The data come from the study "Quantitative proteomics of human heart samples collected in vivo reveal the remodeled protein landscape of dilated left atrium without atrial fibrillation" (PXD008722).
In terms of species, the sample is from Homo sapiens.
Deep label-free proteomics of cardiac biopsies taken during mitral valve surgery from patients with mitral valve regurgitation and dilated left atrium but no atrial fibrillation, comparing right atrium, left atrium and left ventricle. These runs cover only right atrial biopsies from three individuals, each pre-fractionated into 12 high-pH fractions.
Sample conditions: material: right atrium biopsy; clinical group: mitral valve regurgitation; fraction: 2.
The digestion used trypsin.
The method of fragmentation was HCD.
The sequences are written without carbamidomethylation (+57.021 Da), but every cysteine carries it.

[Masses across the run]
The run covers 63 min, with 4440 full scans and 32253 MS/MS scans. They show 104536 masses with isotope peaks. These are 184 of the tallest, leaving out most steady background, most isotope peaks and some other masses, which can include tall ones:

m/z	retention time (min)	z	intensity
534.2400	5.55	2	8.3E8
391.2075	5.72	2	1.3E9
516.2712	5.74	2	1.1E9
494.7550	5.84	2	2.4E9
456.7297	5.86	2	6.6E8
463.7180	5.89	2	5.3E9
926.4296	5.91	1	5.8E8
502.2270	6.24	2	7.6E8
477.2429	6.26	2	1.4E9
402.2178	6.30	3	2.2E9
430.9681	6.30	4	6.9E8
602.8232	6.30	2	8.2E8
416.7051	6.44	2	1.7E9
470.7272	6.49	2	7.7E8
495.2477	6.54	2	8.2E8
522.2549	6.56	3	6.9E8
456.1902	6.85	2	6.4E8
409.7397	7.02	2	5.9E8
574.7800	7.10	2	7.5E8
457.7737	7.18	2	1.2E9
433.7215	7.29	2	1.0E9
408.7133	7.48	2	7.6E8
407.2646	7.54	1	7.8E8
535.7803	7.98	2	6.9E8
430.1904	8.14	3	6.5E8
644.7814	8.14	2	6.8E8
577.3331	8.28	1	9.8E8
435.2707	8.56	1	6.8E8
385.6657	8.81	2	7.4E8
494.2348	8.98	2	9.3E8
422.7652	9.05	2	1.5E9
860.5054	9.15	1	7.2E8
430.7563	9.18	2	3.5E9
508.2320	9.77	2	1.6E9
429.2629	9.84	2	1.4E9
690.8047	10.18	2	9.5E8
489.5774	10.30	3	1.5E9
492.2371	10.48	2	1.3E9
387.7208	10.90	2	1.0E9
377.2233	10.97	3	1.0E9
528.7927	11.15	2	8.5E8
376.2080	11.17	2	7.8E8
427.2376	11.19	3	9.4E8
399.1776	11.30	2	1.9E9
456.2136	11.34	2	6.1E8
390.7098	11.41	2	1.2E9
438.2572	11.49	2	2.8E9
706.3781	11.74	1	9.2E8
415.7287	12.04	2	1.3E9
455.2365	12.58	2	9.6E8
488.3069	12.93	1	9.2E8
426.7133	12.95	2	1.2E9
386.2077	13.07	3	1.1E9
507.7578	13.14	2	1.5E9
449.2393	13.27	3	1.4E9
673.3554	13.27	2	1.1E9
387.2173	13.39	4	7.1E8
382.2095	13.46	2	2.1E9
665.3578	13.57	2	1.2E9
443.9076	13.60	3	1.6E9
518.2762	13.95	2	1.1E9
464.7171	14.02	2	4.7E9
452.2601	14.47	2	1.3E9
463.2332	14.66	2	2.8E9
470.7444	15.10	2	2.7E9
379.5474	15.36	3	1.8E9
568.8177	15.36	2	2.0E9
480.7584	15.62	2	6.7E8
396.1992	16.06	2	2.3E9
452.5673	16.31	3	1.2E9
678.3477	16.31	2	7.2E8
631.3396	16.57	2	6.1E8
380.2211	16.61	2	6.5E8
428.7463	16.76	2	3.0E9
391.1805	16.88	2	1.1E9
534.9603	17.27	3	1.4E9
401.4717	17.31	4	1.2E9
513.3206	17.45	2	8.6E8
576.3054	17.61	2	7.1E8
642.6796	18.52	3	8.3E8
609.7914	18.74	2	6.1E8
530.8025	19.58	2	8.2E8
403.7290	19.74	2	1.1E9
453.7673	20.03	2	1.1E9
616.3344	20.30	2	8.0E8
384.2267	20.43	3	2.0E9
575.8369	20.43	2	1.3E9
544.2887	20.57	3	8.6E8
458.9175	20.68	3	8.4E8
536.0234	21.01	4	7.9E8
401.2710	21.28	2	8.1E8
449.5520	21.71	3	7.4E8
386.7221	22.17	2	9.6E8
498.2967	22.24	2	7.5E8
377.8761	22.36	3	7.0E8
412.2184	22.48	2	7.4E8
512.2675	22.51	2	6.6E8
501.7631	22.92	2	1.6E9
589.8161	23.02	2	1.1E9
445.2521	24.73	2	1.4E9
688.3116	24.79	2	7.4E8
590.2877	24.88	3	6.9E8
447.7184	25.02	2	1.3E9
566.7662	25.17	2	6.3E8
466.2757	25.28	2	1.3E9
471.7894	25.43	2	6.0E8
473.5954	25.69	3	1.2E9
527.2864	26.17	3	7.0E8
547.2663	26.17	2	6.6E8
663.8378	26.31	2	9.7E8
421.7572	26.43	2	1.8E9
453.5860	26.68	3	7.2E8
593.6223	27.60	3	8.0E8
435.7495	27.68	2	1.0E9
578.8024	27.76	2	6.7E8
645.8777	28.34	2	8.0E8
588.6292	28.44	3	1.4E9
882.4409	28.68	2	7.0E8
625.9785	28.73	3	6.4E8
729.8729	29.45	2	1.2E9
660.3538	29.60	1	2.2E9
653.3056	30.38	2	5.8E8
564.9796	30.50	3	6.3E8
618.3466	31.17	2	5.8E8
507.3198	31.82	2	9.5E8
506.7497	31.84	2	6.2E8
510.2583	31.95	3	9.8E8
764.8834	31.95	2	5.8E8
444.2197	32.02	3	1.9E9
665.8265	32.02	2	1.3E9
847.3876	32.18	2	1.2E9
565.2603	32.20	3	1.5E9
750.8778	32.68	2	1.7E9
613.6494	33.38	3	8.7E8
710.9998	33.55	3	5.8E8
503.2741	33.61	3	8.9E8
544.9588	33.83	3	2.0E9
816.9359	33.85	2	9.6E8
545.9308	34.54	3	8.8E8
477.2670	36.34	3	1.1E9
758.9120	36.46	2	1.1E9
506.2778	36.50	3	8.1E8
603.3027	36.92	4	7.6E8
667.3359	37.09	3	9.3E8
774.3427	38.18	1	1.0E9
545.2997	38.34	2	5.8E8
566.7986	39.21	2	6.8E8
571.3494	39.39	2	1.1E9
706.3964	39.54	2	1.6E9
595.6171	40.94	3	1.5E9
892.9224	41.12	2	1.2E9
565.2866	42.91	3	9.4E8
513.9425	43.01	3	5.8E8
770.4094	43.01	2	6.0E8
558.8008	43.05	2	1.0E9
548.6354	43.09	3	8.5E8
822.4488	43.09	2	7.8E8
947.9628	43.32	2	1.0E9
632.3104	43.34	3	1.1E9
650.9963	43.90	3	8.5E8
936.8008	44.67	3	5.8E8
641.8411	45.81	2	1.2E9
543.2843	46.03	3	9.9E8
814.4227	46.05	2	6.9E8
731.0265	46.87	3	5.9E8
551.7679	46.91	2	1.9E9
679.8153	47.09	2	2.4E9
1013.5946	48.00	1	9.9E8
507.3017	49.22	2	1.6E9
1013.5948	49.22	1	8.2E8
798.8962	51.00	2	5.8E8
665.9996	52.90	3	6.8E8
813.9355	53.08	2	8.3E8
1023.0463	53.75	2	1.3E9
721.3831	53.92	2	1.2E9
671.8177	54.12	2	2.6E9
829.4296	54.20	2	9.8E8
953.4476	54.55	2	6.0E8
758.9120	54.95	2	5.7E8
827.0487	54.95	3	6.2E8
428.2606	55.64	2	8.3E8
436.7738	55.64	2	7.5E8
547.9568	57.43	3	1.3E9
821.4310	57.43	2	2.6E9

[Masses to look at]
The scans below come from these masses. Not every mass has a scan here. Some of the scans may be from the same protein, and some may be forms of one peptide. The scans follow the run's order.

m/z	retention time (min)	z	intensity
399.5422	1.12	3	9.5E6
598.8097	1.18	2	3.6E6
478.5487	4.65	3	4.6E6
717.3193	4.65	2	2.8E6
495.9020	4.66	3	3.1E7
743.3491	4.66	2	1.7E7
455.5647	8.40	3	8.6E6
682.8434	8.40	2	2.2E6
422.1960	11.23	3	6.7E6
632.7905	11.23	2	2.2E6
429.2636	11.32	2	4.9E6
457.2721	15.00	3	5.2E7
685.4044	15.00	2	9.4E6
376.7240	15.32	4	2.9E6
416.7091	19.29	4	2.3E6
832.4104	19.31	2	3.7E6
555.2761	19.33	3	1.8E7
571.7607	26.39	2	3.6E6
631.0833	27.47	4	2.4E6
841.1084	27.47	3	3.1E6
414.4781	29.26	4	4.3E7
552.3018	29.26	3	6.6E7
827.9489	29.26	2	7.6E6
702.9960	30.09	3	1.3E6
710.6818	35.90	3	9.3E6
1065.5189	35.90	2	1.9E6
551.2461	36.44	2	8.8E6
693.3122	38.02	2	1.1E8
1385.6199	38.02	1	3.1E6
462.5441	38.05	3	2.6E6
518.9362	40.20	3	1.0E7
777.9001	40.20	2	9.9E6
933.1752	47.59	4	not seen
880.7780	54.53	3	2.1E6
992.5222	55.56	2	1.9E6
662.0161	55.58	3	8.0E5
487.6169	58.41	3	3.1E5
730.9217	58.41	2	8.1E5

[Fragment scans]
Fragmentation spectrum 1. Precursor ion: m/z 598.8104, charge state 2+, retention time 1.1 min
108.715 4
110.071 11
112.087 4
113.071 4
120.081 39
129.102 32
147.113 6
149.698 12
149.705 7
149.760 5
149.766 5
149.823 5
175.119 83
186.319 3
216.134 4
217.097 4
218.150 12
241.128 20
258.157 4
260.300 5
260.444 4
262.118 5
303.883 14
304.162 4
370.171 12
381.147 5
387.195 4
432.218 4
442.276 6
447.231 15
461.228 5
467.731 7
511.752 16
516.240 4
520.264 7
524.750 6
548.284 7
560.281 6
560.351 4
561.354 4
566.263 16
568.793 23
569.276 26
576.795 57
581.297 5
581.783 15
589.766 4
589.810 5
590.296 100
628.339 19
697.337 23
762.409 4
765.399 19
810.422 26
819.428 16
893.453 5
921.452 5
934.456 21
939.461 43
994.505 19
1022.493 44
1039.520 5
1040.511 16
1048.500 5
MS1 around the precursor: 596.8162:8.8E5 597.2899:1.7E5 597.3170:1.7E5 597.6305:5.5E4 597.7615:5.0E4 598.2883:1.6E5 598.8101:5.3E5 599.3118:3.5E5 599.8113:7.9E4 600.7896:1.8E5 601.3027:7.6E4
Assigned peaks:
175.119: y1
304.162: y2
432.218: y3
569.276: y4
697.337: y5
810.422: y6
939.461: y7
548.284: y8^2
258.157: b2
387.195: b3
628.339: b5
765.399: b6
893.453: b7
447.231: b7^2
1022.493: b8
511.752: b8^2
921.452: y7-H2O
461.228: y7-H2O^2
241.128: b2-NH3
370.171: b3-NH3
994.505: a8
589.810: prec-H2O^2
590.296: prec-NH3^2
110.071: immonium H
112.087: immonium R-NH3
Suggested sequence: TRELQHQER
Reliability: 0.99
From: Plasmalemma vesicle-associated protein (PLVAP, Q9BX97)

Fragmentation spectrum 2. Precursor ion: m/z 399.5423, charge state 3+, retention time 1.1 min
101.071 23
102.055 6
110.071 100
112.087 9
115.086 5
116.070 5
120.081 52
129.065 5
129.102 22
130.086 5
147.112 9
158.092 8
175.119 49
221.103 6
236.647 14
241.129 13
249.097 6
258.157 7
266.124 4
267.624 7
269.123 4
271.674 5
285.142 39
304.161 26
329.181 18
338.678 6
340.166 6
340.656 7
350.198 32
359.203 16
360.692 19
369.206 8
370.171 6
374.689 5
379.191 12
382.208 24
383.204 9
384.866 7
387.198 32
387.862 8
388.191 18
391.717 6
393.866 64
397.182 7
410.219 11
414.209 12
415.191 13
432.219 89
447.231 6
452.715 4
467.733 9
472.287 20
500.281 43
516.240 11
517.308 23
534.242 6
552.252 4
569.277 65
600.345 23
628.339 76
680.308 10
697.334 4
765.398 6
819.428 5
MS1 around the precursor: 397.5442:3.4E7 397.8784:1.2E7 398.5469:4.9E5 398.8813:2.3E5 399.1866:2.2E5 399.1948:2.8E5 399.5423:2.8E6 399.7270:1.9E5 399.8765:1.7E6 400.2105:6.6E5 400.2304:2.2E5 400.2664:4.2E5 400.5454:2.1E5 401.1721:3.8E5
Same neutral mass as scan 1, in a different charge state and at about the same time. The peaks in common include scan 1's b5, b6, b7^2, y1, y2, y3, y4 and y5.
Assigned peaks:
175.119: y1
304.161: y2
432.219: y3
569.277: y4
285.142: y4^2
697.334: y5
258.157: b2
387.198: b3
500.281: b4
628.339: b5
765.398: b6
383.204: b6^2
447.231: b7^2
158.092: y1-NH3
414.209: y3-H2O
415.191: y3-NH3
552.252: y4-NH3
680.308: y5-NH3
340.166: y5-H2O^2
340.656: y5-NH3^2
241.129: b2-NH3
370.171: b3-NH3
374.689: b6-NH3^2
359.203: a3
472.287: a4
600.345: a5
393.866: prec-NH3^3
266.124: internal-QH
101.071: immonium Q
102.055: immonium E
110.071: immonium H
112.087: immonium R-NH3
Suggested sequence: TRELQHQER
Reliability: 0.99
From: Plasmalemma vesicle-associated protein (PLVAP, Q9BX97)

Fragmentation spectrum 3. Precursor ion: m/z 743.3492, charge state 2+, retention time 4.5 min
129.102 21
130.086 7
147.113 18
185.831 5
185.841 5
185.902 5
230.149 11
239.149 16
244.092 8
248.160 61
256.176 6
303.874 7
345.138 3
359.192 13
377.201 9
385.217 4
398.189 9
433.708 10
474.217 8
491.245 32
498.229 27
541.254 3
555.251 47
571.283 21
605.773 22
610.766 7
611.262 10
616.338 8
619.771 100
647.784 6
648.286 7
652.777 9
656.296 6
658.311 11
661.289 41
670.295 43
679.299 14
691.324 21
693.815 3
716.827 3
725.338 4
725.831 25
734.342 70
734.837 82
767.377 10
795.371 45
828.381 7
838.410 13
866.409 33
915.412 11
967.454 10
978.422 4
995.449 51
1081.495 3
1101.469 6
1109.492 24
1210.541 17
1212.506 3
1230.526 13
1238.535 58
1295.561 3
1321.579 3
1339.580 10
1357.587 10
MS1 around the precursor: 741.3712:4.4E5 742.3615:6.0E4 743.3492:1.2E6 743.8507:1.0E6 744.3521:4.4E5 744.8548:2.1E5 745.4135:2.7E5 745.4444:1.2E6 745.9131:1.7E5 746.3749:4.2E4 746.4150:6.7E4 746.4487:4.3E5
Assigned peaks:
147.113: y1
248.160: y2
377.201: y3
491.245: y4
691.324: y6
828.381: y7
915.412: y8
1101.469: y10
1230.526: y11
693.815: y12^2
256.176: b2
385.217: b3
571.283: b5
658.311: b6
795.371: b7
398.189: b7^2
866.409: b8
433.708: b8^2
995.449: b9
498.229: b9^2
1109.492: b10
555.251: b10^2
1238.535: b11
619.771: b11^2
1339.580: b12
670.295: b12^2
129.102: y1-H2O
130.086: y1-NH3
230.149: y2-H2O
359.192: y3-H2O
474.217: y4-NH3
1212.506: y11-H2O
239.149: b2-NH3
978.422: b9-NH3
610.766: b11-H2O^2
611.262: b11-NH3^2
1321.579: b12-H2O
661.289: b12-H2O^2
767.377: a7
838.410: a8
967.454: a9
1081.495: a10
1210.541: a11
734.342: prec-H2O^2
734.837: prec-NH3^2
244.092: internal-EN
345.138: internal-NET
Suggested sequence: VREGESHAENETK
Reliability: 0.99
From: Caveolae-associated protein 2 (CAVIN2, O95810)

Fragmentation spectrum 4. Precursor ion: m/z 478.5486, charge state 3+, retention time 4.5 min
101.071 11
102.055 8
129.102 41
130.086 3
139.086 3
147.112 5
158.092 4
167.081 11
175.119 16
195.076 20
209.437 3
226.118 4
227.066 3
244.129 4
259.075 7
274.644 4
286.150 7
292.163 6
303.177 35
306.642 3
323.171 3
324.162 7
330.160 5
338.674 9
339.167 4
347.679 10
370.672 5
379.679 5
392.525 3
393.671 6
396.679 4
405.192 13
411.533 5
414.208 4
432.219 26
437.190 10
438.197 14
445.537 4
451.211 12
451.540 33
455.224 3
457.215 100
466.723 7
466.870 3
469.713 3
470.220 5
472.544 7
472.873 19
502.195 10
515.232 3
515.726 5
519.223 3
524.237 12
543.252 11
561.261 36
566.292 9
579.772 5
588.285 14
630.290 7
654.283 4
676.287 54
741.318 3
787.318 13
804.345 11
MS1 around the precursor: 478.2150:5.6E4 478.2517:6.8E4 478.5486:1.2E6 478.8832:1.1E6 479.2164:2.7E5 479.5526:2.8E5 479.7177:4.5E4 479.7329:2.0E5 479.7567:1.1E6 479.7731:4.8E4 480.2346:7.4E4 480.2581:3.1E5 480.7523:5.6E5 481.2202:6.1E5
Assigned peaks:
175.119: y1
303.177: y2
432.219: y3
561.261: y4
676.287: y5
804.345: y6
466.723: y7^2
524.237: y8^2
588.285: y9^2
392.525: y9^3
259.075: b2
502.195: b4
630.290: b5
379.679: b6^2
437.190: b7^2
158.092: y1-NH3
286.150: y2-NH3
414.208: y3-H2O
543.252: y4-H2O
787.318: y6-NH3
393.671: y6-H2O^2
515.232: y8-H2O^2
515.726: y8-NH3^2
579.772: y9-NH3^2
195.076: b2-CH4SO
323.171: b3-CH4SO
438.197: b4-CH4SO
566.292: b5-CH4SO
306.642: b5-H2O^2
741.318: b6-NH3
370.672: b6-H2O^2
457.215: prec-CH4SO^3
472.544: prec-H2O^3
472.873: prec-NH3^3
244.129: internal-KD
101.071: immonium Q
102.055: immonium E
Suggested sequence: [Gln->pyro-Glu]-QM[Oxidation]KDKQDEEQR
Reliability: 0.99
From: Calreticulin (CALR, P27797)

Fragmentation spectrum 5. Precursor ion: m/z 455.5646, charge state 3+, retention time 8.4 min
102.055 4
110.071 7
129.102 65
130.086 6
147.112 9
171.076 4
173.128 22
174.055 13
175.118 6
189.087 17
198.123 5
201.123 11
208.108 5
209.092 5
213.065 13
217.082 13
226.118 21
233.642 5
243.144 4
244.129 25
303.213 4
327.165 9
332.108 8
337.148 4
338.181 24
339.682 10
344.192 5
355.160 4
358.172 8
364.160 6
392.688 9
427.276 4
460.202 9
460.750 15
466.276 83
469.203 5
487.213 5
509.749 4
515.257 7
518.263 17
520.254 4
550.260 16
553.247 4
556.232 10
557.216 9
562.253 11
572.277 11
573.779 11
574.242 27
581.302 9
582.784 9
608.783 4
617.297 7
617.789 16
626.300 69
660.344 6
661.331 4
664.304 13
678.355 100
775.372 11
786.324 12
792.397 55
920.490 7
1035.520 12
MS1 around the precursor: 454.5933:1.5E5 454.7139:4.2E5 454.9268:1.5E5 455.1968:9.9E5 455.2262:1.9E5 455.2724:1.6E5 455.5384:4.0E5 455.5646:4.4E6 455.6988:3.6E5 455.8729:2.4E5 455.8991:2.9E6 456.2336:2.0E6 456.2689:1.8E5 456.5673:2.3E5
Assigned peaks:
147.112: y1
303.213: y2
466.276: y3
233.642: y3^2
581.302: y4
678.355: y5
339.682: y5^2
792.397: y6
920.490: y7
460.750: y7^2
1035.520: y8
518.263: y8^2
582.784: y9^2
626.300: y10^2
201.123: b2
129.102: y1-H2O
130.086: y1-NH3
660.344: y5-H2O
661.331: y5-NH3
775.372: y6-NH3
509.749: y8-NH3^2
573.779: y9-H2O^2
617.297: y10-H2O^2
617.789: y10-NH3^2
173.128: a2
189.087: internal-SE-CO
217.082: internal-SE
243.144: internal-KN
244.129: internal-DK
332.108: internal-SED
358.172: internal-DKN
460.202: internal-SEDK
487.213: internal-EDKN
102.055: immonium E
Suggested sequence: ISEDKNPDYRK
Reliability: 0.99
From: Junction plakoglobin (JUP, P14923)

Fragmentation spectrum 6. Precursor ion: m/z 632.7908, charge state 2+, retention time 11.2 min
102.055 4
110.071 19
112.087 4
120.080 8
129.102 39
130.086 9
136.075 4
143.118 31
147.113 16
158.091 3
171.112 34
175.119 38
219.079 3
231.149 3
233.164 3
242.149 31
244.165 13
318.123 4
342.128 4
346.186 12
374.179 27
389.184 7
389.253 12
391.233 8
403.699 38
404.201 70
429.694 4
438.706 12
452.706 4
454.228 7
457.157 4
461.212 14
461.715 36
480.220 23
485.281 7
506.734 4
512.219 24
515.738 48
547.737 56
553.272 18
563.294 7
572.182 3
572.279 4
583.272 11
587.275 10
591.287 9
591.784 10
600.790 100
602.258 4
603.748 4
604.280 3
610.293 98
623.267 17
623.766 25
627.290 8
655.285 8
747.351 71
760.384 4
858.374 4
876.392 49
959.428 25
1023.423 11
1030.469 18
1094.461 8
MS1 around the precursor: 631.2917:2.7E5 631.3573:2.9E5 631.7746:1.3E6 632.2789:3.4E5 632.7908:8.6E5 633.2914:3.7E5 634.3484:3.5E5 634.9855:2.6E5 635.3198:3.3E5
Assigned peaks:
175.119: y1
553.272: y5
610.293: y6
747.351: y7
374.179: y7^2
876.392: y8
1023.423: y9
512.219: y9^2
1094.461: y10
547.737: y10^2
604.280: y11^2
171.112: b2
242.149: b3
389.184: b4
655.285: b6
158.091: y1-NH3
429.694: y8-H2O^2
959.428: y9-CH4SO
480.220: y9-CH4SO^2
1030.469: y10-CH4SO
515.738: y10-CH4SO^2
572.279: y11-CH4SO^2
454.228: b5-CH4SO
591.287: b6-CH4SO
143.118: a2
627.290: a6
600.790: prec-CH4SO^2
219.079: internal-AM[Oxidation]
102.055: immonium E
110.071: immonium H
112.087: immonium R-NH3
136.075: immonium Y
Suggested sequence: GLAM[Oxidation]EHGGSYAR
Reliability: 0.99
From: Plasmalemma vesicle-associated protein (PLVAP, Q9BX97)

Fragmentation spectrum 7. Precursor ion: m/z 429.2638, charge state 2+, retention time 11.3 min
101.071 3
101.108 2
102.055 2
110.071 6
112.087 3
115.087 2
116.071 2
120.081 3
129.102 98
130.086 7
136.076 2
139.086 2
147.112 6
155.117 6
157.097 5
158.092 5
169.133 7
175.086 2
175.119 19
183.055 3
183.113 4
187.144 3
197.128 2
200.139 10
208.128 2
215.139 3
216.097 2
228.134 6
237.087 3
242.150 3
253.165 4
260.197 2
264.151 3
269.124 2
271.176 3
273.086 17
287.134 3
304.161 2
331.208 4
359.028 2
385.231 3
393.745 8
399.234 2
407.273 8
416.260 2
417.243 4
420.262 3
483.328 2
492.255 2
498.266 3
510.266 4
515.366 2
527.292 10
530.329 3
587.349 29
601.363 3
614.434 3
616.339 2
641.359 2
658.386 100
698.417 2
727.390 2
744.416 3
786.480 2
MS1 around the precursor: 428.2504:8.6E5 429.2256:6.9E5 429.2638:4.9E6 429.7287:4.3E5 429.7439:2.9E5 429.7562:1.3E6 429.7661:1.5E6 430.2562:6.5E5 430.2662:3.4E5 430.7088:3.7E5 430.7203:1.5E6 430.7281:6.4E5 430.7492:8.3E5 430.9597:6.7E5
Assigned peaks:
175.119: y1
304.161: y2
417.243: y3
530.329: y4
587.349: y5
658.386: y6
786.480: y7
393.745: y7^2
200.139: b2
271.176: b3
158.092: y1-NH3
287.134: y2-NH3
399.234: y3-H2O
641.359: y6-NH3
385.231: y7-NH3^2
183.113: b2-NH3
253.165: b3-H2O
420.262: prec-H2O^2
242.150: internal-AGL
101.108: immonium K
102.055: immonium E
112.087: immonium R-NH3
Suggested sequence: AKAGLLER
Reliability: 0.99
From: Vigilin (HDLBP, Q00341)

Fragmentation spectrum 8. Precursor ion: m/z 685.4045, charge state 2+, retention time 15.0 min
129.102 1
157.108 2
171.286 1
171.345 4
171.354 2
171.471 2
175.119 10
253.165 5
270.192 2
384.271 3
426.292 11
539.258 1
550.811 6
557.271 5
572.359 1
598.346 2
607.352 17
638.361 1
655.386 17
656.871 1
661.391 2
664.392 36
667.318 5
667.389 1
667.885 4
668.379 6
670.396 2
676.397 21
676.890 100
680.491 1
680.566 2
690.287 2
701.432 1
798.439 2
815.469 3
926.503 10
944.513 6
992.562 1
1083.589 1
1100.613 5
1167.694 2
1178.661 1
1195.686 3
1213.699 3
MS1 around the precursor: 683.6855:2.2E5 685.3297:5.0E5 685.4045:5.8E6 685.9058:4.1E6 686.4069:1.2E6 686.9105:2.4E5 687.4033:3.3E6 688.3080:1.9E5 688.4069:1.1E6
Assigned peaks:
175.119: y1
701.432: y6
815.469: y7
944.513: y8
1100.613: y9
550.811: y9^2
270.192: b2
426.292: b3
1195.686: b10
598.346: b10^2
157.108: y1-H2O
798.439: y7-NH3
926.503: y8-H2O
1083.589: y9-NH3
253.165: b2-NH3
992.562: b8-NH3
1178.661: b10-NH3
1167.694: a10
676.397: prec-H2O^2
676.890: prec-NH3^2
Suggested sequence: LRRENQVLSVR
Reliability: 0.99
From: Bone marrow stromal antigen 2 (BST2, Q10589)

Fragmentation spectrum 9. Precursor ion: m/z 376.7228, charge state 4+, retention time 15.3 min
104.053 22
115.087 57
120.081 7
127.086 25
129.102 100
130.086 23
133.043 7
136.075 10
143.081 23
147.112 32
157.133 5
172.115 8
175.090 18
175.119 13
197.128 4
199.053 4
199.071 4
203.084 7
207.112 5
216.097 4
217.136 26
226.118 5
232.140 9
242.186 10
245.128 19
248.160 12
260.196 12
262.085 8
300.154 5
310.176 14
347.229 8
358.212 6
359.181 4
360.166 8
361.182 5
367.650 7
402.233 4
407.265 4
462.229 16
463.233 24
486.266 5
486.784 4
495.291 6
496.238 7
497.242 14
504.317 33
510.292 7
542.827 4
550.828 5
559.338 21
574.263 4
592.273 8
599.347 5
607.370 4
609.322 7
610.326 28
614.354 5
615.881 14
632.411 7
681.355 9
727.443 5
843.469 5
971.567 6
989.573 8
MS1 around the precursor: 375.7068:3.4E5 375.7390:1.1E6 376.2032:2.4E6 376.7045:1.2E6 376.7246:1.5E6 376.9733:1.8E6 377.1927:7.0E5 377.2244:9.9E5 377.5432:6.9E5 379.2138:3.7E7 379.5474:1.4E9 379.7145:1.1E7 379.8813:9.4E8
Assigned peaks:
147.112: y1
260.196: y2
407.265: y3
504.317: y4
632.411: y5
989.573: y8
495.291: y8^2
559.338: y9^2
615.881: y10^2
143.081: b2
129.102: y1-H2O
130.086: y1-NH3
242.186: y2-H2O
971.567: y8-H2O
550.828: y9-NH3^2
607.370: y10-NH3^2
115.087: a2
358.212: internal-PFI
486.266: internal-KDNK
104.053: immonium M
120.081: immonium F
Suggested sequence: AAMLKDNKKPFIK
Reliability: 0.99
From: Short-chain specific acyl-CoA dehydrogenase, mitochondrial (ACADS, P16219)

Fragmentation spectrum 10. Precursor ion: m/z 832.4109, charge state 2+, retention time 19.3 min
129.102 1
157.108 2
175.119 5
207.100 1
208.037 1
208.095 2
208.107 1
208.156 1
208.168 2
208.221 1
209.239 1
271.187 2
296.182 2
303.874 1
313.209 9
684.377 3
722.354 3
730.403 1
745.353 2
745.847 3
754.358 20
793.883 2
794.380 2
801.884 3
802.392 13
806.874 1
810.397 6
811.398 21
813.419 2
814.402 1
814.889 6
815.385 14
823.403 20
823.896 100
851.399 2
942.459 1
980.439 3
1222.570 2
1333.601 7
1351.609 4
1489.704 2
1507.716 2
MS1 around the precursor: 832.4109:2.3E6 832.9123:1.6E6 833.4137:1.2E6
Assigned peaks:
175.119: y1
722.354: y6
851.399: y7
980.439: y8
1222.570: y10
1351.609: y11
1507.716: y12
754.358: y12^2
313.209: b2
684.377: b5
813.419: b6
942.459: b7
1489.704: b12
745.353: b12^2
157.108: y1-H2O
1333.601: y11-H2O
745.847: y12-NH3^2
296.182: b2-NH3
823.403: prec-H2O^2
823.896: prec-NH3^2
Suggested sequence: RRELEEETNAFNR
Reliability: 0.99
From: Septin-8 (SEPTIN8, Q92599)

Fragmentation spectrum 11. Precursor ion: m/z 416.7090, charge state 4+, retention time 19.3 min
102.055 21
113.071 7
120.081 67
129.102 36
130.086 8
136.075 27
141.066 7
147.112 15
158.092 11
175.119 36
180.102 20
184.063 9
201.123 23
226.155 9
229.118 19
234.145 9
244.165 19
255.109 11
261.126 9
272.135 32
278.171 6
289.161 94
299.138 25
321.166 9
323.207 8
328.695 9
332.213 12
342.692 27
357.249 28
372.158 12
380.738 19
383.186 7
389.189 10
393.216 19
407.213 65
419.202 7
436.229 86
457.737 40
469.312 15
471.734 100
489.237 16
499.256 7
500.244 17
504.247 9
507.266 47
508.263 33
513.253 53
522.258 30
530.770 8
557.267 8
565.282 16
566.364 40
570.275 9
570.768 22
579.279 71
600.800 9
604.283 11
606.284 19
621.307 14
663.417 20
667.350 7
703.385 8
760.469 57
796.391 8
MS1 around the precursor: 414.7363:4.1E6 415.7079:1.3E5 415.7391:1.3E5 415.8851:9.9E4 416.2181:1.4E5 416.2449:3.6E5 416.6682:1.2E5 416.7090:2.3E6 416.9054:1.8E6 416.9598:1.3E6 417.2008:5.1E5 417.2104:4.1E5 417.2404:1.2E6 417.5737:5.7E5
Assigned peaks:
175.119: y1
289.161: y2
436.229: y3
507.266: y4
621.307: y5
278.171: b4^2
342.692: b5^2
407.213: b6^2
471.734: b7^2
522.258: b8^2
579.279: b9^2
158.092: y1-NH3
272.135: y2-NH3
419.202: y3-NH3
604.283: y5-NH3
667.350: b5-NH3
796.391: b6-NH3
513.253: b8-H2O^2
570.275: b9-H2O^2
570.768: b9-NH3^2
606.284: b10-NH3^2
102.055: immonium E
120.081: immonium F
Suggested sequence: RRELEEETNAFNR
Reliability: 0.99
From: Septin-8 (SEPTIN8, Q92599)
Another precursor seems to contribute: VEIM[Oxidation]PPPPKPK, 3+, precursor 416.91. Ions: y1 147.112, b2 229.118, y2 244.165, y4 469.312, b4 489.237, y5 566.364, y6 663.417, y7 760.469

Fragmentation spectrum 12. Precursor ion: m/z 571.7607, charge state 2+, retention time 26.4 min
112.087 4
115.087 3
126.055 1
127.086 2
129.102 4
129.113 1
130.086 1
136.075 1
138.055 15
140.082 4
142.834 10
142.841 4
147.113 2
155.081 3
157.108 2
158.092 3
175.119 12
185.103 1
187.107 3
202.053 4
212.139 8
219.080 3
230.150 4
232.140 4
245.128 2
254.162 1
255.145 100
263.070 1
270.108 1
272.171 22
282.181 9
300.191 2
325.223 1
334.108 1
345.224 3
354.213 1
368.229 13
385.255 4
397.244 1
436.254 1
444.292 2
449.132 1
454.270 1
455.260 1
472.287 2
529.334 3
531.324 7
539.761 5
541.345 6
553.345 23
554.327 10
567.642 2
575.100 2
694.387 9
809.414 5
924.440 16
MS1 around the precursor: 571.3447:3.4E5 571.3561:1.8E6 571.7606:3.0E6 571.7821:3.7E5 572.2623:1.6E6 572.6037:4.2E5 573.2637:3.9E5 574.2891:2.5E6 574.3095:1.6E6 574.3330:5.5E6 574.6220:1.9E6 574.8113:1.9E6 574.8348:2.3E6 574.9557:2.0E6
Assigned peaks:
175.119: y1
232.140: y2
345.224: y3
444.292: y4
531.324: y5
694.387: y6
809.414: y7
924.440: y8
219.080: b2
334.108: b3
449.132: b4
157.108: y1-H2O
158.092: y1-NH3
155.081: b2-CH4SO
270.108: b3-CH4SO
539.761: prec-CH4SO^2
112.087: immonium R-NH3
129.113: immonium R
136.075: immonium Y
Suggested sequence: AM[Oxidation]DDYSVIGR
Reliability: 0.99
From: Selenocysteine-specific elongation factor (EEFSEC, P57772)

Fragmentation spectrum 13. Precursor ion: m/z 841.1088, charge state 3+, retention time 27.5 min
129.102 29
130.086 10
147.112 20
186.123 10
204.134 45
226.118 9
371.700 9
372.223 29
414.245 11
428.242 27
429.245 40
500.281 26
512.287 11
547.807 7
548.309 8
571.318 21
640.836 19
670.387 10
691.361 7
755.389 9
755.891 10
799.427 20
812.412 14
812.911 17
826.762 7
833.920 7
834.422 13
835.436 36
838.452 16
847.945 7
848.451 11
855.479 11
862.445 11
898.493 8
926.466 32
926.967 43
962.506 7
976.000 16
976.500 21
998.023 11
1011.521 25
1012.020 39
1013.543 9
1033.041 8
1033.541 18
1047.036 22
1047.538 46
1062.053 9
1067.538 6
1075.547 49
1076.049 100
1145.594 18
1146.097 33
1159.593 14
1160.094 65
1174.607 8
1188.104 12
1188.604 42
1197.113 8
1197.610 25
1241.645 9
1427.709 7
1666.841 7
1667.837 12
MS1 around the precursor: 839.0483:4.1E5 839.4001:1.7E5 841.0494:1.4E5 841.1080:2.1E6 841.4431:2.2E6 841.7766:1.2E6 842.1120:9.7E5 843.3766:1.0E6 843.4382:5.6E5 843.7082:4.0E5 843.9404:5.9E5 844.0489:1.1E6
Assigned peaks:
147.112: y1
204.134: y2
372.223: y4
429.245: y5
500.281: y6
571.318: y7
670.387: y8
799.427: y9
898.493: y10
1241.645: y13
1427.709: y15
1666.841: y18
833.920: y18^2
371.700: b6^2
855.479: b7
428.242: b7^2
512.287: b9^2
547.807: b10^2
640.836: b12^2
691.361: b13^2
755.389: b14^2
812.412: b15^2
926.466: b17^2
976.000: b18^2
1011.521: b19^2
1047.036: b20^2
1075.547: b21^2
1159.593: b23^2
1188.104: b24^2
129.102: y1-H2O
130.086: y1-NH3
186.123: y2-H2O
838.452: b7-NH3
835.436: prec-NH3^3
226.118: internal-AGP
548.309: b10^2+i
755.891: b14^2+i
812.911: b15^2+i
834.422: y18^2+i
926.967: b17^2+i
976.500: b18^2+i
1012.020: b19^2+i
1047.538: b20^2+i
1076.049: b21^2+i
1667.837: y18+i
Suggested sequence: RRVENSIPAAGETQNVEVAAGPAGK
Reliability: 0.99
From: Spliceosome associated factor 3, U4/U6 recycling protein (SART3, Q15020)

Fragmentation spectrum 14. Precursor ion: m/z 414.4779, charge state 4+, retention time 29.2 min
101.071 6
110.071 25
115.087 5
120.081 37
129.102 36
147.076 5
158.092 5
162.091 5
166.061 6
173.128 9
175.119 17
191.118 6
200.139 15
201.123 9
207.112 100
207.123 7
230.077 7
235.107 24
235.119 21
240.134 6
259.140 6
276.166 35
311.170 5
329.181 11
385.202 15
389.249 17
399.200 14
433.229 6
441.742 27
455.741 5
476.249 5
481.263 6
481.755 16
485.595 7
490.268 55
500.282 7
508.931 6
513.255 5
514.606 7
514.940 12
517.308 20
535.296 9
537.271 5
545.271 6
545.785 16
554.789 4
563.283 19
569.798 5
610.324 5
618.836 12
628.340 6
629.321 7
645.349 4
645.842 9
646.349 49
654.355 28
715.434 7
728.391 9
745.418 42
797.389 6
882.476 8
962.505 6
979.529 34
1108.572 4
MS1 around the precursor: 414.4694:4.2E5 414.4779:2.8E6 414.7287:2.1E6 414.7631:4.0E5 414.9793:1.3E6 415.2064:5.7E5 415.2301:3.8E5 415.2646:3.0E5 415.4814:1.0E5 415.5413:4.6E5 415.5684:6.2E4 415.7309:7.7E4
Assigned peaks:
175.119: y1
276.166: y2
389.249: y3
517.308: y4
646.349: y5
745.418: y6
882.476: y7
441.742: y7^2
979.529: y8
490.268: y8^2
1108.572: y9
554.789: y9^2
618.836: y10^2
654.355: y11^2
485.595: y12^3
514.606: y13^3
201.123: b2
455.741: b8^2
569.798: b10^2
158.092: y1-NH3
259.140: y2-NH3
500.282: y4-NH3
628.340: y5-H2O
629.321: y5-NH3
728.391: y6-NH3
433.229: y7-NH3^2
962.505: y8-NH3
481.263: y8-H2O^2
481.755: y8-NH3^2
545.785: y9-H2O^2
610.324: y10-NH3^2
645.349: y11-H2O^2
645.842: y11-NH3^2
173.128: a2
200.139: internal-AK
207.112: internal-SF-CO
207.123: internal-PH-CO
235.107: internal-SF
235.119: internal-PH
311.170: internal-AKE-H2O
329.181: internal-AKE
476.249: internal-FAKE
101.071: immonium Q
110.071: immonium H
120.081: immonium F
514.940: y13^3+i
Suggested sequence: ISFAKEPHVEQITR
Reliability: 0.99
From: Peroxynitrite isomerase THAP4 (THAP4, Q8WY91)

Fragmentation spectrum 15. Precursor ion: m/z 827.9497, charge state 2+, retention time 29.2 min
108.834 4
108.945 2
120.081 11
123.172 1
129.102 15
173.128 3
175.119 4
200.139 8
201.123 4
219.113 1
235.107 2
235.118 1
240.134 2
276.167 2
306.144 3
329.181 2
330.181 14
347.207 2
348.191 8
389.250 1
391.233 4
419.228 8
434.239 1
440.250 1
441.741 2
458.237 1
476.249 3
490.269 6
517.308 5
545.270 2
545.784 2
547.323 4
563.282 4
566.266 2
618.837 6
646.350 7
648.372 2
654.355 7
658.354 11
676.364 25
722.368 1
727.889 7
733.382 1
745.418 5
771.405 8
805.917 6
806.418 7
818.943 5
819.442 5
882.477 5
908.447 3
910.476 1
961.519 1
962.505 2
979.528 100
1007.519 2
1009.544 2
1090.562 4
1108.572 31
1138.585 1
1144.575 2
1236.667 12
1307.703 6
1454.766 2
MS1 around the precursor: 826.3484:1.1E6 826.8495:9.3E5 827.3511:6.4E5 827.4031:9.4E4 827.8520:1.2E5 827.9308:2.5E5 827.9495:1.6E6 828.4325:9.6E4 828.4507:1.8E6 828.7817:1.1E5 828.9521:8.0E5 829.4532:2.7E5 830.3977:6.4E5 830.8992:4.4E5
Same neutral mass as scan 14, at another charge and at about the same time. Recurring here: that scan's y6, y7, y7^2, y8, y8^2, y9, y10^2 and y11^2.
Assigned peaks:
175.119: y1
276.167: y2
389.250: y3
517.308: y4
646.350: y5
745.418: y6
882.477: y7
441.741: y7^2
979.528: y8
490.269: y8^2
1108.572: y9
1236.667: y10
618.837: y10^2
1307.703: y11
654.355: y11^2
1454.766: y12
727.889: y12^2
771.405: y13^2
201.123: b2
348.191: b3
419.228: b4
547.323: b5
676.364: b6
910.476: b8
1009.544: b9
1138.585: b10
961.519: y8-H2O
962.505: y8-NH3
1090.562: y9-H2O
545.784: y9-H2O^2
330.181: b3-H2O
658.354: b6-H2O
173.128: a2
391.233: a4
648.372: a6
818.943: prec-H2O^2
200.139: internal-AK
219.113: internal-FA
235.107: internal-SF
235.118: internal-PH
306.144: internal-SFA
329.181: internal-AKE
347.207: internal-FAK
434.239: internal-SFAK
476.249: internal-FAKE
120.081: immonium F
819.442: prec-H2O^2+i
Suggested sequence: ISFAKEPHVEQITR
Reliability: 0.99
From: Peroxynitrite isomerase THAP4 (THAP4, Q8WY91)

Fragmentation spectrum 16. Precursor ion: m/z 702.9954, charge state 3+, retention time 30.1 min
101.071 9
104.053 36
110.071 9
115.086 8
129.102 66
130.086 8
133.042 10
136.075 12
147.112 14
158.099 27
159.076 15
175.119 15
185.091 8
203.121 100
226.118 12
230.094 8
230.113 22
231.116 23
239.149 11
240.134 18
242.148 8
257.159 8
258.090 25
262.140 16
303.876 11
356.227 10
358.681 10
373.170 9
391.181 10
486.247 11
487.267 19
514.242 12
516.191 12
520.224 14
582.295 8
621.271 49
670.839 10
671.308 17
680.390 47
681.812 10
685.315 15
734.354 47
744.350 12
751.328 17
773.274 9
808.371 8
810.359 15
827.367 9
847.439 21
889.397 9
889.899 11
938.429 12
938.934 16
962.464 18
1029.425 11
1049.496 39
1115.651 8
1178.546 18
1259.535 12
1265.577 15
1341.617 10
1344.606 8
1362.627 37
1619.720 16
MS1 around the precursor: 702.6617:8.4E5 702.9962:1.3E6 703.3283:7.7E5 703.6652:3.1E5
Assigned peaks:
147.112: y1
262.140: y2
391.181: y3
520.224: y4
621.271: y5
734.354: y6
847.439: y7
962.464: y8
1049.496: y9
1178.546: y10
1265.577: y11
1362.627: y12
681.812: y12^2
1619.720: y14
810.359: y14^2
938.429: y16^2
231.116: b2
487.267: b4
744.350: b6
1259.535: b11
129.102: y1-H2O
130.086: y1-NH3
373.170: y3-H2O
358.681: y6-H2O^2
1344.606: y12-H2O
203.121: a2
185.091: internal-PS
226.118: internal-QP
230.094: internal-PC-CO
257.159: internal-KQ
258.090: internal-PC
356.227: internal-VKQ
514.242: internal-KQPC
516.191: internal-PSESD
101.071: immonium Q
104.053: immonium M
133.042: immonium C(cam)
938.934: y16^2+i
Suggested sequence: MVKQPCPSESDIITEEDK isolated at M+1
Reliability: 0.99
From: PC4 and SFRS1-interacting protein (PSIP1, O75475)

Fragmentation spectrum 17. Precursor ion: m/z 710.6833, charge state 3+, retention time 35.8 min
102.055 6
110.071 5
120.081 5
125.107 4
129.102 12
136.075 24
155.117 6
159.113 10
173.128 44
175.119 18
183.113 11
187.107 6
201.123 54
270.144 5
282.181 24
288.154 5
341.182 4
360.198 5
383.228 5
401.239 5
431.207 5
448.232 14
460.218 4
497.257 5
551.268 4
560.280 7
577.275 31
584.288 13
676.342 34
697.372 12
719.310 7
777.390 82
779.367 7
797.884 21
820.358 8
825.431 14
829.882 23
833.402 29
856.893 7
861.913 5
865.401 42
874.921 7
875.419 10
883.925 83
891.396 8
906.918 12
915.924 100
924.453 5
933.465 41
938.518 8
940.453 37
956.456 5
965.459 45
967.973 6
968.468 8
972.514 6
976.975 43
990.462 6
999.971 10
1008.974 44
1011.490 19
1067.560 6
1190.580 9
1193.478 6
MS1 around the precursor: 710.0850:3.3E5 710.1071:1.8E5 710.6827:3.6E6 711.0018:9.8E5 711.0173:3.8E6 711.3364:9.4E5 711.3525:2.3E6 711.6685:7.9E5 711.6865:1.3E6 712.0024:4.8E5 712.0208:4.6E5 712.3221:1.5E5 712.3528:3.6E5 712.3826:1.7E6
Assigned peaks:
175.119: y1
448.232: y3
577.275: y4
676.342: y5
777.390: y6
940.453: y7
1011.490: y8
829.882: y13^2
865.401: y14^2
915.924: y15^2
965.459: y16^2
1008.974: y17^2
201.123: b2
401.239: b4
972.514: b9
560.280: b10^2
1190.580: b11
431.207: y3-NH3
797.884: y13-CH4SO^2
833.402: y14-CH4SO^2
856.893: y14-NH3^2
883.925: y15-CH4SO^2
906.918: y15-H2O^2
933.465: y16-CH4SO^2
956.456: y16-H2O^2
976.975: y17-CH4SO^2
999.971: y17-H2O^2
183.113: b2-H2O
282.181: b3-H2O
383.228: b4-H2O
551.268: b10-H2O^2
173.128: a2
159.113: internal-SV-CO
187.107: internal-SV
270.144: internal-SVT-H2O
288.154: internal-SVT
102.055: immonium E
136.075: immonium Y
Suggested sequence: LSVTATRENM[Oxidation]AYTVECLR
Reliability: 0.99
From: Cytochrome b-c1 complex subunit 2, mitochondrial (UQCRC2, P22695)
Another precursor seems to contribute: KM[Oxidation]EGDLNEMEIQLSHANR, 3+, precursor 711.00. Ions: y3 360.198, y4 497.257, y5 584.288, y6 697.372, y7 825.431, y8 938.518, y9 1067.560, b10 1193.478

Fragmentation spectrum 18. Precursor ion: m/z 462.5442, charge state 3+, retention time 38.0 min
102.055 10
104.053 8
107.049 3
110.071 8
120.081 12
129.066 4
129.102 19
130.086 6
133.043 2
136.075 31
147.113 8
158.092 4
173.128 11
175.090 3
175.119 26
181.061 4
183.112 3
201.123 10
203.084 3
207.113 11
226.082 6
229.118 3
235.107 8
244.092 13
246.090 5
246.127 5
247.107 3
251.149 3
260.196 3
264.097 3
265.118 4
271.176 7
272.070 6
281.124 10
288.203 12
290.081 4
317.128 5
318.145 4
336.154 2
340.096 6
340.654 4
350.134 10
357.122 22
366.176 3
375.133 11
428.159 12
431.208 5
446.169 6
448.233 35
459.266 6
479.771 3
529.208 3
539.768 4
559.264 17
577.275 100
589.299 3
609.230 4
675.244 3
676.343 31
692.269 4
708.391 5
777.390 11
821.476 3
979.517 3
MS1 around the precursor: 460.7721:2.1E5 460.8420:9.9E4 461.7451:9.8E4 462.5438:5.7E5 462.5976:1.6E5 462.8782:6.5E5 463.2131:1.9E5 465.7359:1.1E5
Relative to scan 17, the neutral mass is about 744.42 Da lighter. The peaks in common include scan 17's y1, y3, y4, y5 and y6. Shifted by that mass: scan 17's b11 to 446.169 (b4 here).
Assigned peaks:
175.119: y1
288.203: y2
448.233: y3
577.275: y4
676.343: y5
777.390: y6
244.092: b2
375.133: b3
446.169: b4
609.230: b5
158.092: y1-NH3
271.176: y2-NH3
431.208: y3-NH3
559.264: y4-H2O
226.082: b2-H2O
357.122: b3-H2O
428.159: b4-H2O
692.269: b6-H2O
102.055: a1
173.128: internal-TV-CO
175.090: internal-MA-CO
183.112: internal-TV-H2O
201.123: internal-TV
203.084: internal-MA
207.113: internal-AY-CO
229.118: internal-VE
235.107: internal-AY
246.090: internal-NM
247.107: internal-YT-H2O
265.118: internal-YT
272.070: internal-EC-H2O
290.081: internal-EC
317.128: internal-NMA
318.145: internal-AYT-H2O
336.154: internal-AYT
104.053: immonium M
133.043: immonium C(cam)
136.075: immonium Y
Suggested sequence: ENMAYTVECLR
Reliability: 0.99
From: Cytochrome b-c1 complex subunit 2, mitochondrial (UQCRC2, P22695)

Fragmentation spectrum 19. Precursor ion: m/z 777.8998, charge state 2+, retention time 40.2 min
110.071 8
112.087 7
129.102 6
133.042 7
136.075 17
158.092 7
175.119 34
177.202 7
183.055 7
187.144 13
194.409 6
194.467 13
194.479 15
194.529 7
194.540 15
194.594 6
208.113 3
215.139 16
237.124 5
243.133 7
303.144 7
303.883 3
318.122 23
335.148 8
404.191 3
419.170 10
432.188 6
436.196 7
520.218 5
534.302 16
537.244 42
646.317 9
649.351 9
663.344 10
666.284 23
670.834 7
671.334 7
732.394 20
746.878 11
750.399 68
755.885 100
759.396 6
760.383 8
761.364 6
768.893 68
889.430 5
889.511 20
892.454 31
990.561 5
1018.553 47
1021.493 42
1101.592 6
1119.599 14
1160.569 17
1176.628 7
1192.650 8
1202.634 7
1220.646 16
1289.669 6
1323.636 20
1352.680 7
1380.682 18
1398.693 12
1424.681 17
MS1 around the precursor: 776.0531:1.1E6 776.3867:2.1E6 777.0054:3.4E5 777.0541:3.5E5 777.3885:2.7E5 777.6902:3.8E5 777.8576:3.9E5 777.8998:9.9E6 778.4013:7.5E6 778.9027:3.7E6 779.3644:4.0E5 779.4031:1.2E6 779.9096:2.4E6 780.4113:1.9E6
Assigned peaks:
175.119: y1
335.148: y2
436.196: y3
537.244: y4
666.284: y5
892.454: y7
1021.493: y8
670.834: y10^2
215.139: b2
534.302: b4
663.344: b5
889.511: b7
1018.553: b8
1119.599: b9
1220.646: b10
1380.682: b11
158.092: y1-NH3
318.122: y2-NH3
419.170: y3-NH3
520.218: y4-NH3
761.364: y6-H2O
1160.569: y9-NH3
1323.636: y10-NH3
1424.681: y11-NH3
646.317: b5-NH3
759.396: b6-NH3
1101.592: b9-H2O
1202.634: b10-H2O
187.144: a2
990.561: a8
1192.650: a10
1352.680: a11
768.893: prec-H2O^2
243.133: internal-EL
112.087: immonium R-NH3
133.042: immonium C(cam)
136.075: immonium Y
671.334: y10^2+i
Suggested sequence: ITYRELLETTCR
Reliability: 0.99
From: Acetyl-coenzyme A synthetase 2-like, mitochondrial (ACSS1, Q9NUB1)

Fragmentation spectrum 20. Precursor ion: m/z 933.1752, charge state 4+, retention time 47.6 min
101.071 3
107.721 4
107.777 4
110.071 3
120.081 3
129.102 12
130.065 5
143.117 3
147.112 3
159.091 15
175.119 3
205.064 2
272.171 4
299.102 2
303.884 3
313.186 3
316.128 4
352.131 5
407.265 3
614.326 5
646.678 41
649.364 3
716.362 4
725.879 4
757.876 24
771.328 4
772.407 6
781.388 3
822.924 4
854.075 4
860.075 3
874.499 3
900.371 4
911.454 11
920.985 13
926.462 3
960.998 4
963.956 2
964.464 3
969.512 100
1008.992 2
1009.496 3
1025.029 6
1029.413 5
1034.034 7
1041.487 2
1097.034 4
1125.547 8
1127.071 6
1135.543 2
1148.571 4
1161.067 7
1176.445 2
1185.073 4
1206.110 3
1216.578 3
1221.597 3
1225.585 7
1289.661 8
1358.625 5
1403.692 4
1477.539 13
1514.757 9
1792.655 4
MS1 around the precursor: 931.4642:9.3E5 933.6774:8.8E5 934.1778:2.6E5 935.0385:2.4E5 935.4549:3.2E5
Assigned peaks:
175.119: y1
272.171: y2
772.407: y6
1289.661: y10
1403.692: y11
822.924: y13^2
920.985: y15^2
614.326: y15^3
969.512: y16^2
646.678: y16^3
1034.034: y17^2
1127.071: y18^2
771.328: b6
900.371: b7
1029.413: b8
1176.445: b9
1477.539: b12
1792.655: b14
757.876: y12-NH3^2
960.998: y16-NH3^2
1025.029: y17-H2O^2
316.128: internal-EW
407.265: internal-PPVI
649.364: internal-PPVIQN
101.071: immonium Q
159.091: immonium W
Suggested sequence: KPEDWDEEM[Oxidation]DGEWEPPVIQNPEYKGEWKPR
Reliability: 0.90
From: Calreticulin (CALR, P27797)

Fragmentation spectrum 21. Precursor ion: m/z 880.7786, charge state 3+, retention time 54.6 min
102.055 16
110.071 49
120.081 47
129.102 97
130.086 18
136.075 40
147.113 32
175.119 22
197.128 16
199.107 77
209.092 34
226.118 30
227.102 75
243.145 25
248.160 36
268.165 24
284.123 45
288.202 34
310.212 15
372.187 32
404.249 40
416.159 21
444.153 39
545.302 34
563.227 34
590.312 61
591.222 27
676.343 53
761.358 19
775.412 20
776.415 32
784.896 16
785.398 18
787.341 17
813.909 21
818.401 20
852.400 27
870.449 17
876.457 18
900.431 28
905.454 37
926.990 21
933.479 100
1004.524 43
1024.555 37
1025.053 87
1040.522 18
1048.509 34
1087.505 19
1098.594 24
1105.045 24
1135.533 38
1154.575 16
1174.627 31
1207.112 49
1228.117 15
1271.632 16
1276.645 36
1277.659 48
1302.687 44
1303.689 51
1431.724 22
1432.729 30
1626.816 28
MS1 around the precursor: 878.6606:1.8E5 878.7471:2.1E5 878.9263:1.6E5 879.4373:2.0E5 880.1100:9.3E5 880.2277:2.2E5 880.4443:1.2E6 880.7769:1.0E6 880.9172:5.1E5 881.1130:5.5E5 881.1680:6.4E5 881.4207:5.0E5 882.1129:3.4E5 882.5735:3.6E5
Assigned peaks: -
Suggested sequence: none found

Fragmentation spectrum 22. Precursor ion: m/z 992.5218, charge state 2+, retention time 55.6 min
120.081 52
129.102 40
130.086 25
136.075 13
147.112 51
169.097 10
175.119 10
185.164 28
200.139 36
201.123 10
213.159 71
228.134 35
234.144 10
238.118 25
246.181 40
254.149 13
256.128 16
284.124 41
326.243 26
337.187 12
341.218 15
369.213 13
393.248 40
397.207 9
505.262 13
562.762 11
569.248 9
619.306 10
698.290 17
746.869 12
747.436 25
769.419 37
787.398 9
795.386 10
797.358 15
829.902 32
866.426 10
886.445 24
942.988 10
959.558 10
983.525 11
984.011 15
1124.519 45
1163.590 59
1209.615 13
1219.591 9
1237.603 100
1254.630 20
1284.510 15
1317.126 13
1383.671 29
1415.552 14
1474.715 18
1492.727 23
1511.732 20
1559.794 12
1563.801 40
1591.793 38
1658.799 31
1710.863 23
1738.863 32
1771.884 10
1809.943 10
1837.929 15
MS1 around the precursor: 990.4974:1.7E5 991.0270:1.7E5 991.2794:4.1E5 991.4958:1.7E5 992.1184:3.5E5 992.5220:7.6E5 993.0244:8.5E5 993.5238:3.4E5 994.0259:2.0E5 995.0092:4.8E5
Assigned peaks:
147.112: y1
246.181: y2
393.248: y3
747.436: y7
1254.630: y11
1383.671: y12
1511.732: y13
1658.799: y14
829.902: y14^2
1771.884: y15
886.445: y15^2
942.988: y16^2
213.159: b2
326.243: b3
1124.519: b9
1237.603: b10
1492.727: b13
1591.793: b14
1738.863: b15
1837.929: b16
129.102: y1-H2O
130.086: y1-NH3
619.306: y11-NH3^2
1219.591: b10-H2O
1474.715: b13-H2O
185.164: a2
1209.615: a10
1563.801: a14
1710.863: a15
1809.943: a16
983.525: prec-H2O^2
984.011: prec-NH3^2
169.097: internal-PA
238.118: internal-PAS-H2O
256.128: internal-PAS
369.213: internal-IPAS
120.081: immonium F
Suggested sequence: VLIFQEENEIPASVFVK + a sodium ion in place of a proton (+21.982 Da) (site open)
Reliability: 0.90
From: Caveolae-associated protein 2 (CAVIN2, O95810)

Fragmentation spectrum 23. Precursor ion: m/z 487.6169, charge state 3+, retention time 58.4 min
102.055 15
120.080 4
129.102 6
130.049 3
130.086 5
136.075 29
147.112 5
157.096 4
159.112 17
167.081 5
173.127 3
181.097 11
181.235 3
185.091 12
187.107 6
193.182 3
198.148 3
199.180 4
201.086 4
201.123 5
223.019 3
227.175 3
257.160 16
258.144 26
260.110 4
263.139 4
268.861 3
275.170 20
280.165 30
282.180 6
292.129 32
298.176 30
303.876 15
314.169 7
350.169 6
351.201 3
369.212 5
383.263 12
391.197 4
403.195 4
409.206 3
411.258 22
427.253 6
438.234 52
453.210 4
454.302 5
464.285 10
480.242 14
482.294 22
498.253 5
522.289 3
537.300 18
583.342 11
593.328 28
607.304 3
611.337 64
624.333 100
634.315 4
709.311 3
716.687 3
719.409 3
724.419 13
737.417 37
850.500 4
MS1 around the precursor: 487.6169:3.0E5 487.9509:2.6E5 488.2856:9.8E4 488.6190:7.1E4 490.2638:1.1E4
Assigned peaks:
147.112: y1
275.170: y2
438.234: y3
537.300: y4
624.333: y5
737.417: y6
369.212: y6^2
850.500: y7
185.091: b2
298.176: b3
411.258: b4
482.294: b5
611.337: b6
724.419: b7
129.102: y1-H2O
130.086: y1-NH3
257.160: y2-H2O
258.144: y2-NH3
607.304: y5-NH3
719.409: y6-H2O
167.081: b2-H2O
280.165: b3-H2O
464.285: b5-H2O
593.328: b6-H2O
157.096: a2
383.263: a4
454.302: a5
583.342: a6
159.112: internal-SV-CO
173.127: internal-SI-CO
187.107: internal-SV
199.180: internal-II-CO
201.086: internal-AE
201.123: internal-SI
227.175: internal-II
263.139: internal-VY
292.129: internal-YQ
314.169: internal-IAE
350.169: internal-SVY
391.197: internal-VYQ
427.253: internal-IIAE
102.055: immonium E
136.075: immonium Y
Suggested sequence: PSIIAEILSVYQK
Reliability: 0.99
From: Acetyl-coenzyme A synthetase 2-like, mitochondrial (ACSS1, Q9NUB1)

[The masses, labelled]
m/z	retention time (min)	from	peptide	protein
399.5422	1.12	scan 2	TRELQHQER	PLVAP
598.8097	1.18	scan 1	TRELQHQER	PLVAP
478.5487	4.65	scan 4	[Gln->pyro-Glu]-QM[Oxidation]KDKQDEEQR	CALR
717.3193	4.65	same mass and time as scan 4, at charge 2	[Gln->pyro-Glu]-QM[Oxidation]KDKQDEEQR	CALR
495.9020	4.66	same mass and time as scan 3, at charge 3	VREGESHAENETK	CAVIN2
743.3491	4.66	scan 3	VREGESHAENETK	CAVIN2
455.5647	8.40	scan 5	ISEDKNPDYRK	JUP
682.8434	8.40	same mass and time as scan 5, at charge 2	ISEDKNPDYRK	JUP
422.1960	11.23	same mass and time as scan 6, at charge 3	GLAM[Oxidation]EHGGSYAR	PLVAP
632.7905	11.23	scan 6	GLAM[Oxidation]EHGGSYAR	PLVAP
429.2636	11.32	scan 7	AKAGLLER	HDLBP
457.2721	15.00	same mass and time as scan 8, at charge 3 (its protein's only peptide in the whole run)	LRRENQVLSVR	BST2 (rests on one peptide)
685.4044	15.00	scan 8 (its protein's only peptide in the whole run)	LRRENQVLSVR	BST2 (rests on one peptide)
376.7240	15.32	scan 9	AAMLKDNKKPFIK	ACADS
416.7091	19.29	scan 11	RRELEEETNAFNR	SEPTIN8
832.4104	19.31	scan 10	RRELEEETNAFNR	SEPTIN8
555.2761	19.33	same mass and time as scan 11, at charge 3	RRELEEETNAFNR	SEPTIN8
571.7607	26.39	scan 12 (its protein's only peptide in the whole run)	AM[Oxidation]DDYSVIGR	EEFSEC (rests on one peptide)
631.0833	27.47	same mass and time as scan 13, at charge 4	RRVENSIPAAGETQNVEVAAGPAGK	SART3
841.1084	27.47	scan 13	RRVENSIPAAGETQNVEVAAGPAGK	SART3
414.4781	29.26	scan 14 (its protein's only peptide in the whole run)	ISFAKEPHVEQITR	THAP4 (rests on one peptide)
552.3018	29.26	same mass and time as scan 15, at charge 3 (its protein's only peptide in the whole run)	ISFAKEPHVEQITR	THAP4 (rests on one peptide)
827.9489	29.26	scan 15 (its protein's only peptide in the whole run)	ISFAKEPHVEQITR	THAP4 (rests on one peptide)
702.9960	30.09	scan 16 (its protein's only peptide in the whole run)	MVKQPCPSESDIITEEDK isolated at M+1	PSIP1 (rests on one peptide)
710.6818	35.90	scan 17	LSVTATRENM[Oxidation]AYTVECLR	UQCRC2
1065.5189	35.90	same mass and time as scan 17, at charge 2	LSVTATRENM[Oxidation]AYTVECLR	UQCRC2
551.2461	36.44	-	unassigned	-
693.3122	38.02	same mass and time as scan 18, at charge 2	ENMAYTVECLR	UQCRC2
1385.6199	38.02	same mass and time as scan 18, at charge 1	ENMAYTVECLR	UQCRC2
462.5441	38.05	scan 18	ENMAYTVECLR	UQCRC2
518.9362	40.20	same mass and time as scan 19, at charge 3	ITYRELLETTCR	ACSS1
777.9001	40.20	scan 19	ITYRELLETTCR	ACSS1
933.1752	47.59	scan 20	KPEDWDEEM[Oxidation]DGEWEPPVIQNPEYKGEWKPR	CALR
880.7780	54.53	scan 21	unassigned	-
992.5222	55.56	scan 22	VLIFQEENEIPASVFVK with a sodium ion in place of a proton (+21.982 Da) (unlocalised)	CAVIN2
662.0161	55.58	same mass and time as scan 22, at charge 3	VLIFQEENEIPASVFVK with a sodium ion in place of a proton (+21.982 Da); the site is not settled	CAVIN2
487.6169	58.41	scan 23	PSIIAEILSVYQK	ACSS1
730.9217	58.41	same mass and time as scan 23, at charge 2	PSIIAEILSVYQK	ACSS1

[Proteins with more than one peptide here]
- Scans 1, 2 and 6: 2 peptides of Plasmalemma vesicle-associated protein (PLVAP, Q9BX97). These scans cover residues 2-13 and 203-211 of its 442 residues.
- Scans 3 and 22: 2 peptides of Caveolae-associated protein 2 (CAVIN2, O95810). These scans cover residues 157-173 and 302-314 of its 425 residues.
- Scans 4 and 20: 2 peptides of Calreticulin (CALR, P27797). These scans cover residues 249-278 and 356-366 of its 417 residues.
- Scans 17 and 18: 2 peptides of Cytochrome b-c1 complex subunit 2, mitochondrial (UQCRC2, P22695). These scans cover residues 110-127 of its 453 residues.
- Scans 19 and 23: 2 peptides of Acetyl-coenzyme A synthetase 2-like, mitochondrial (ACSS1, Q9NUB1). These scans cover residues 141-152 and 668-680 of its 689 residues.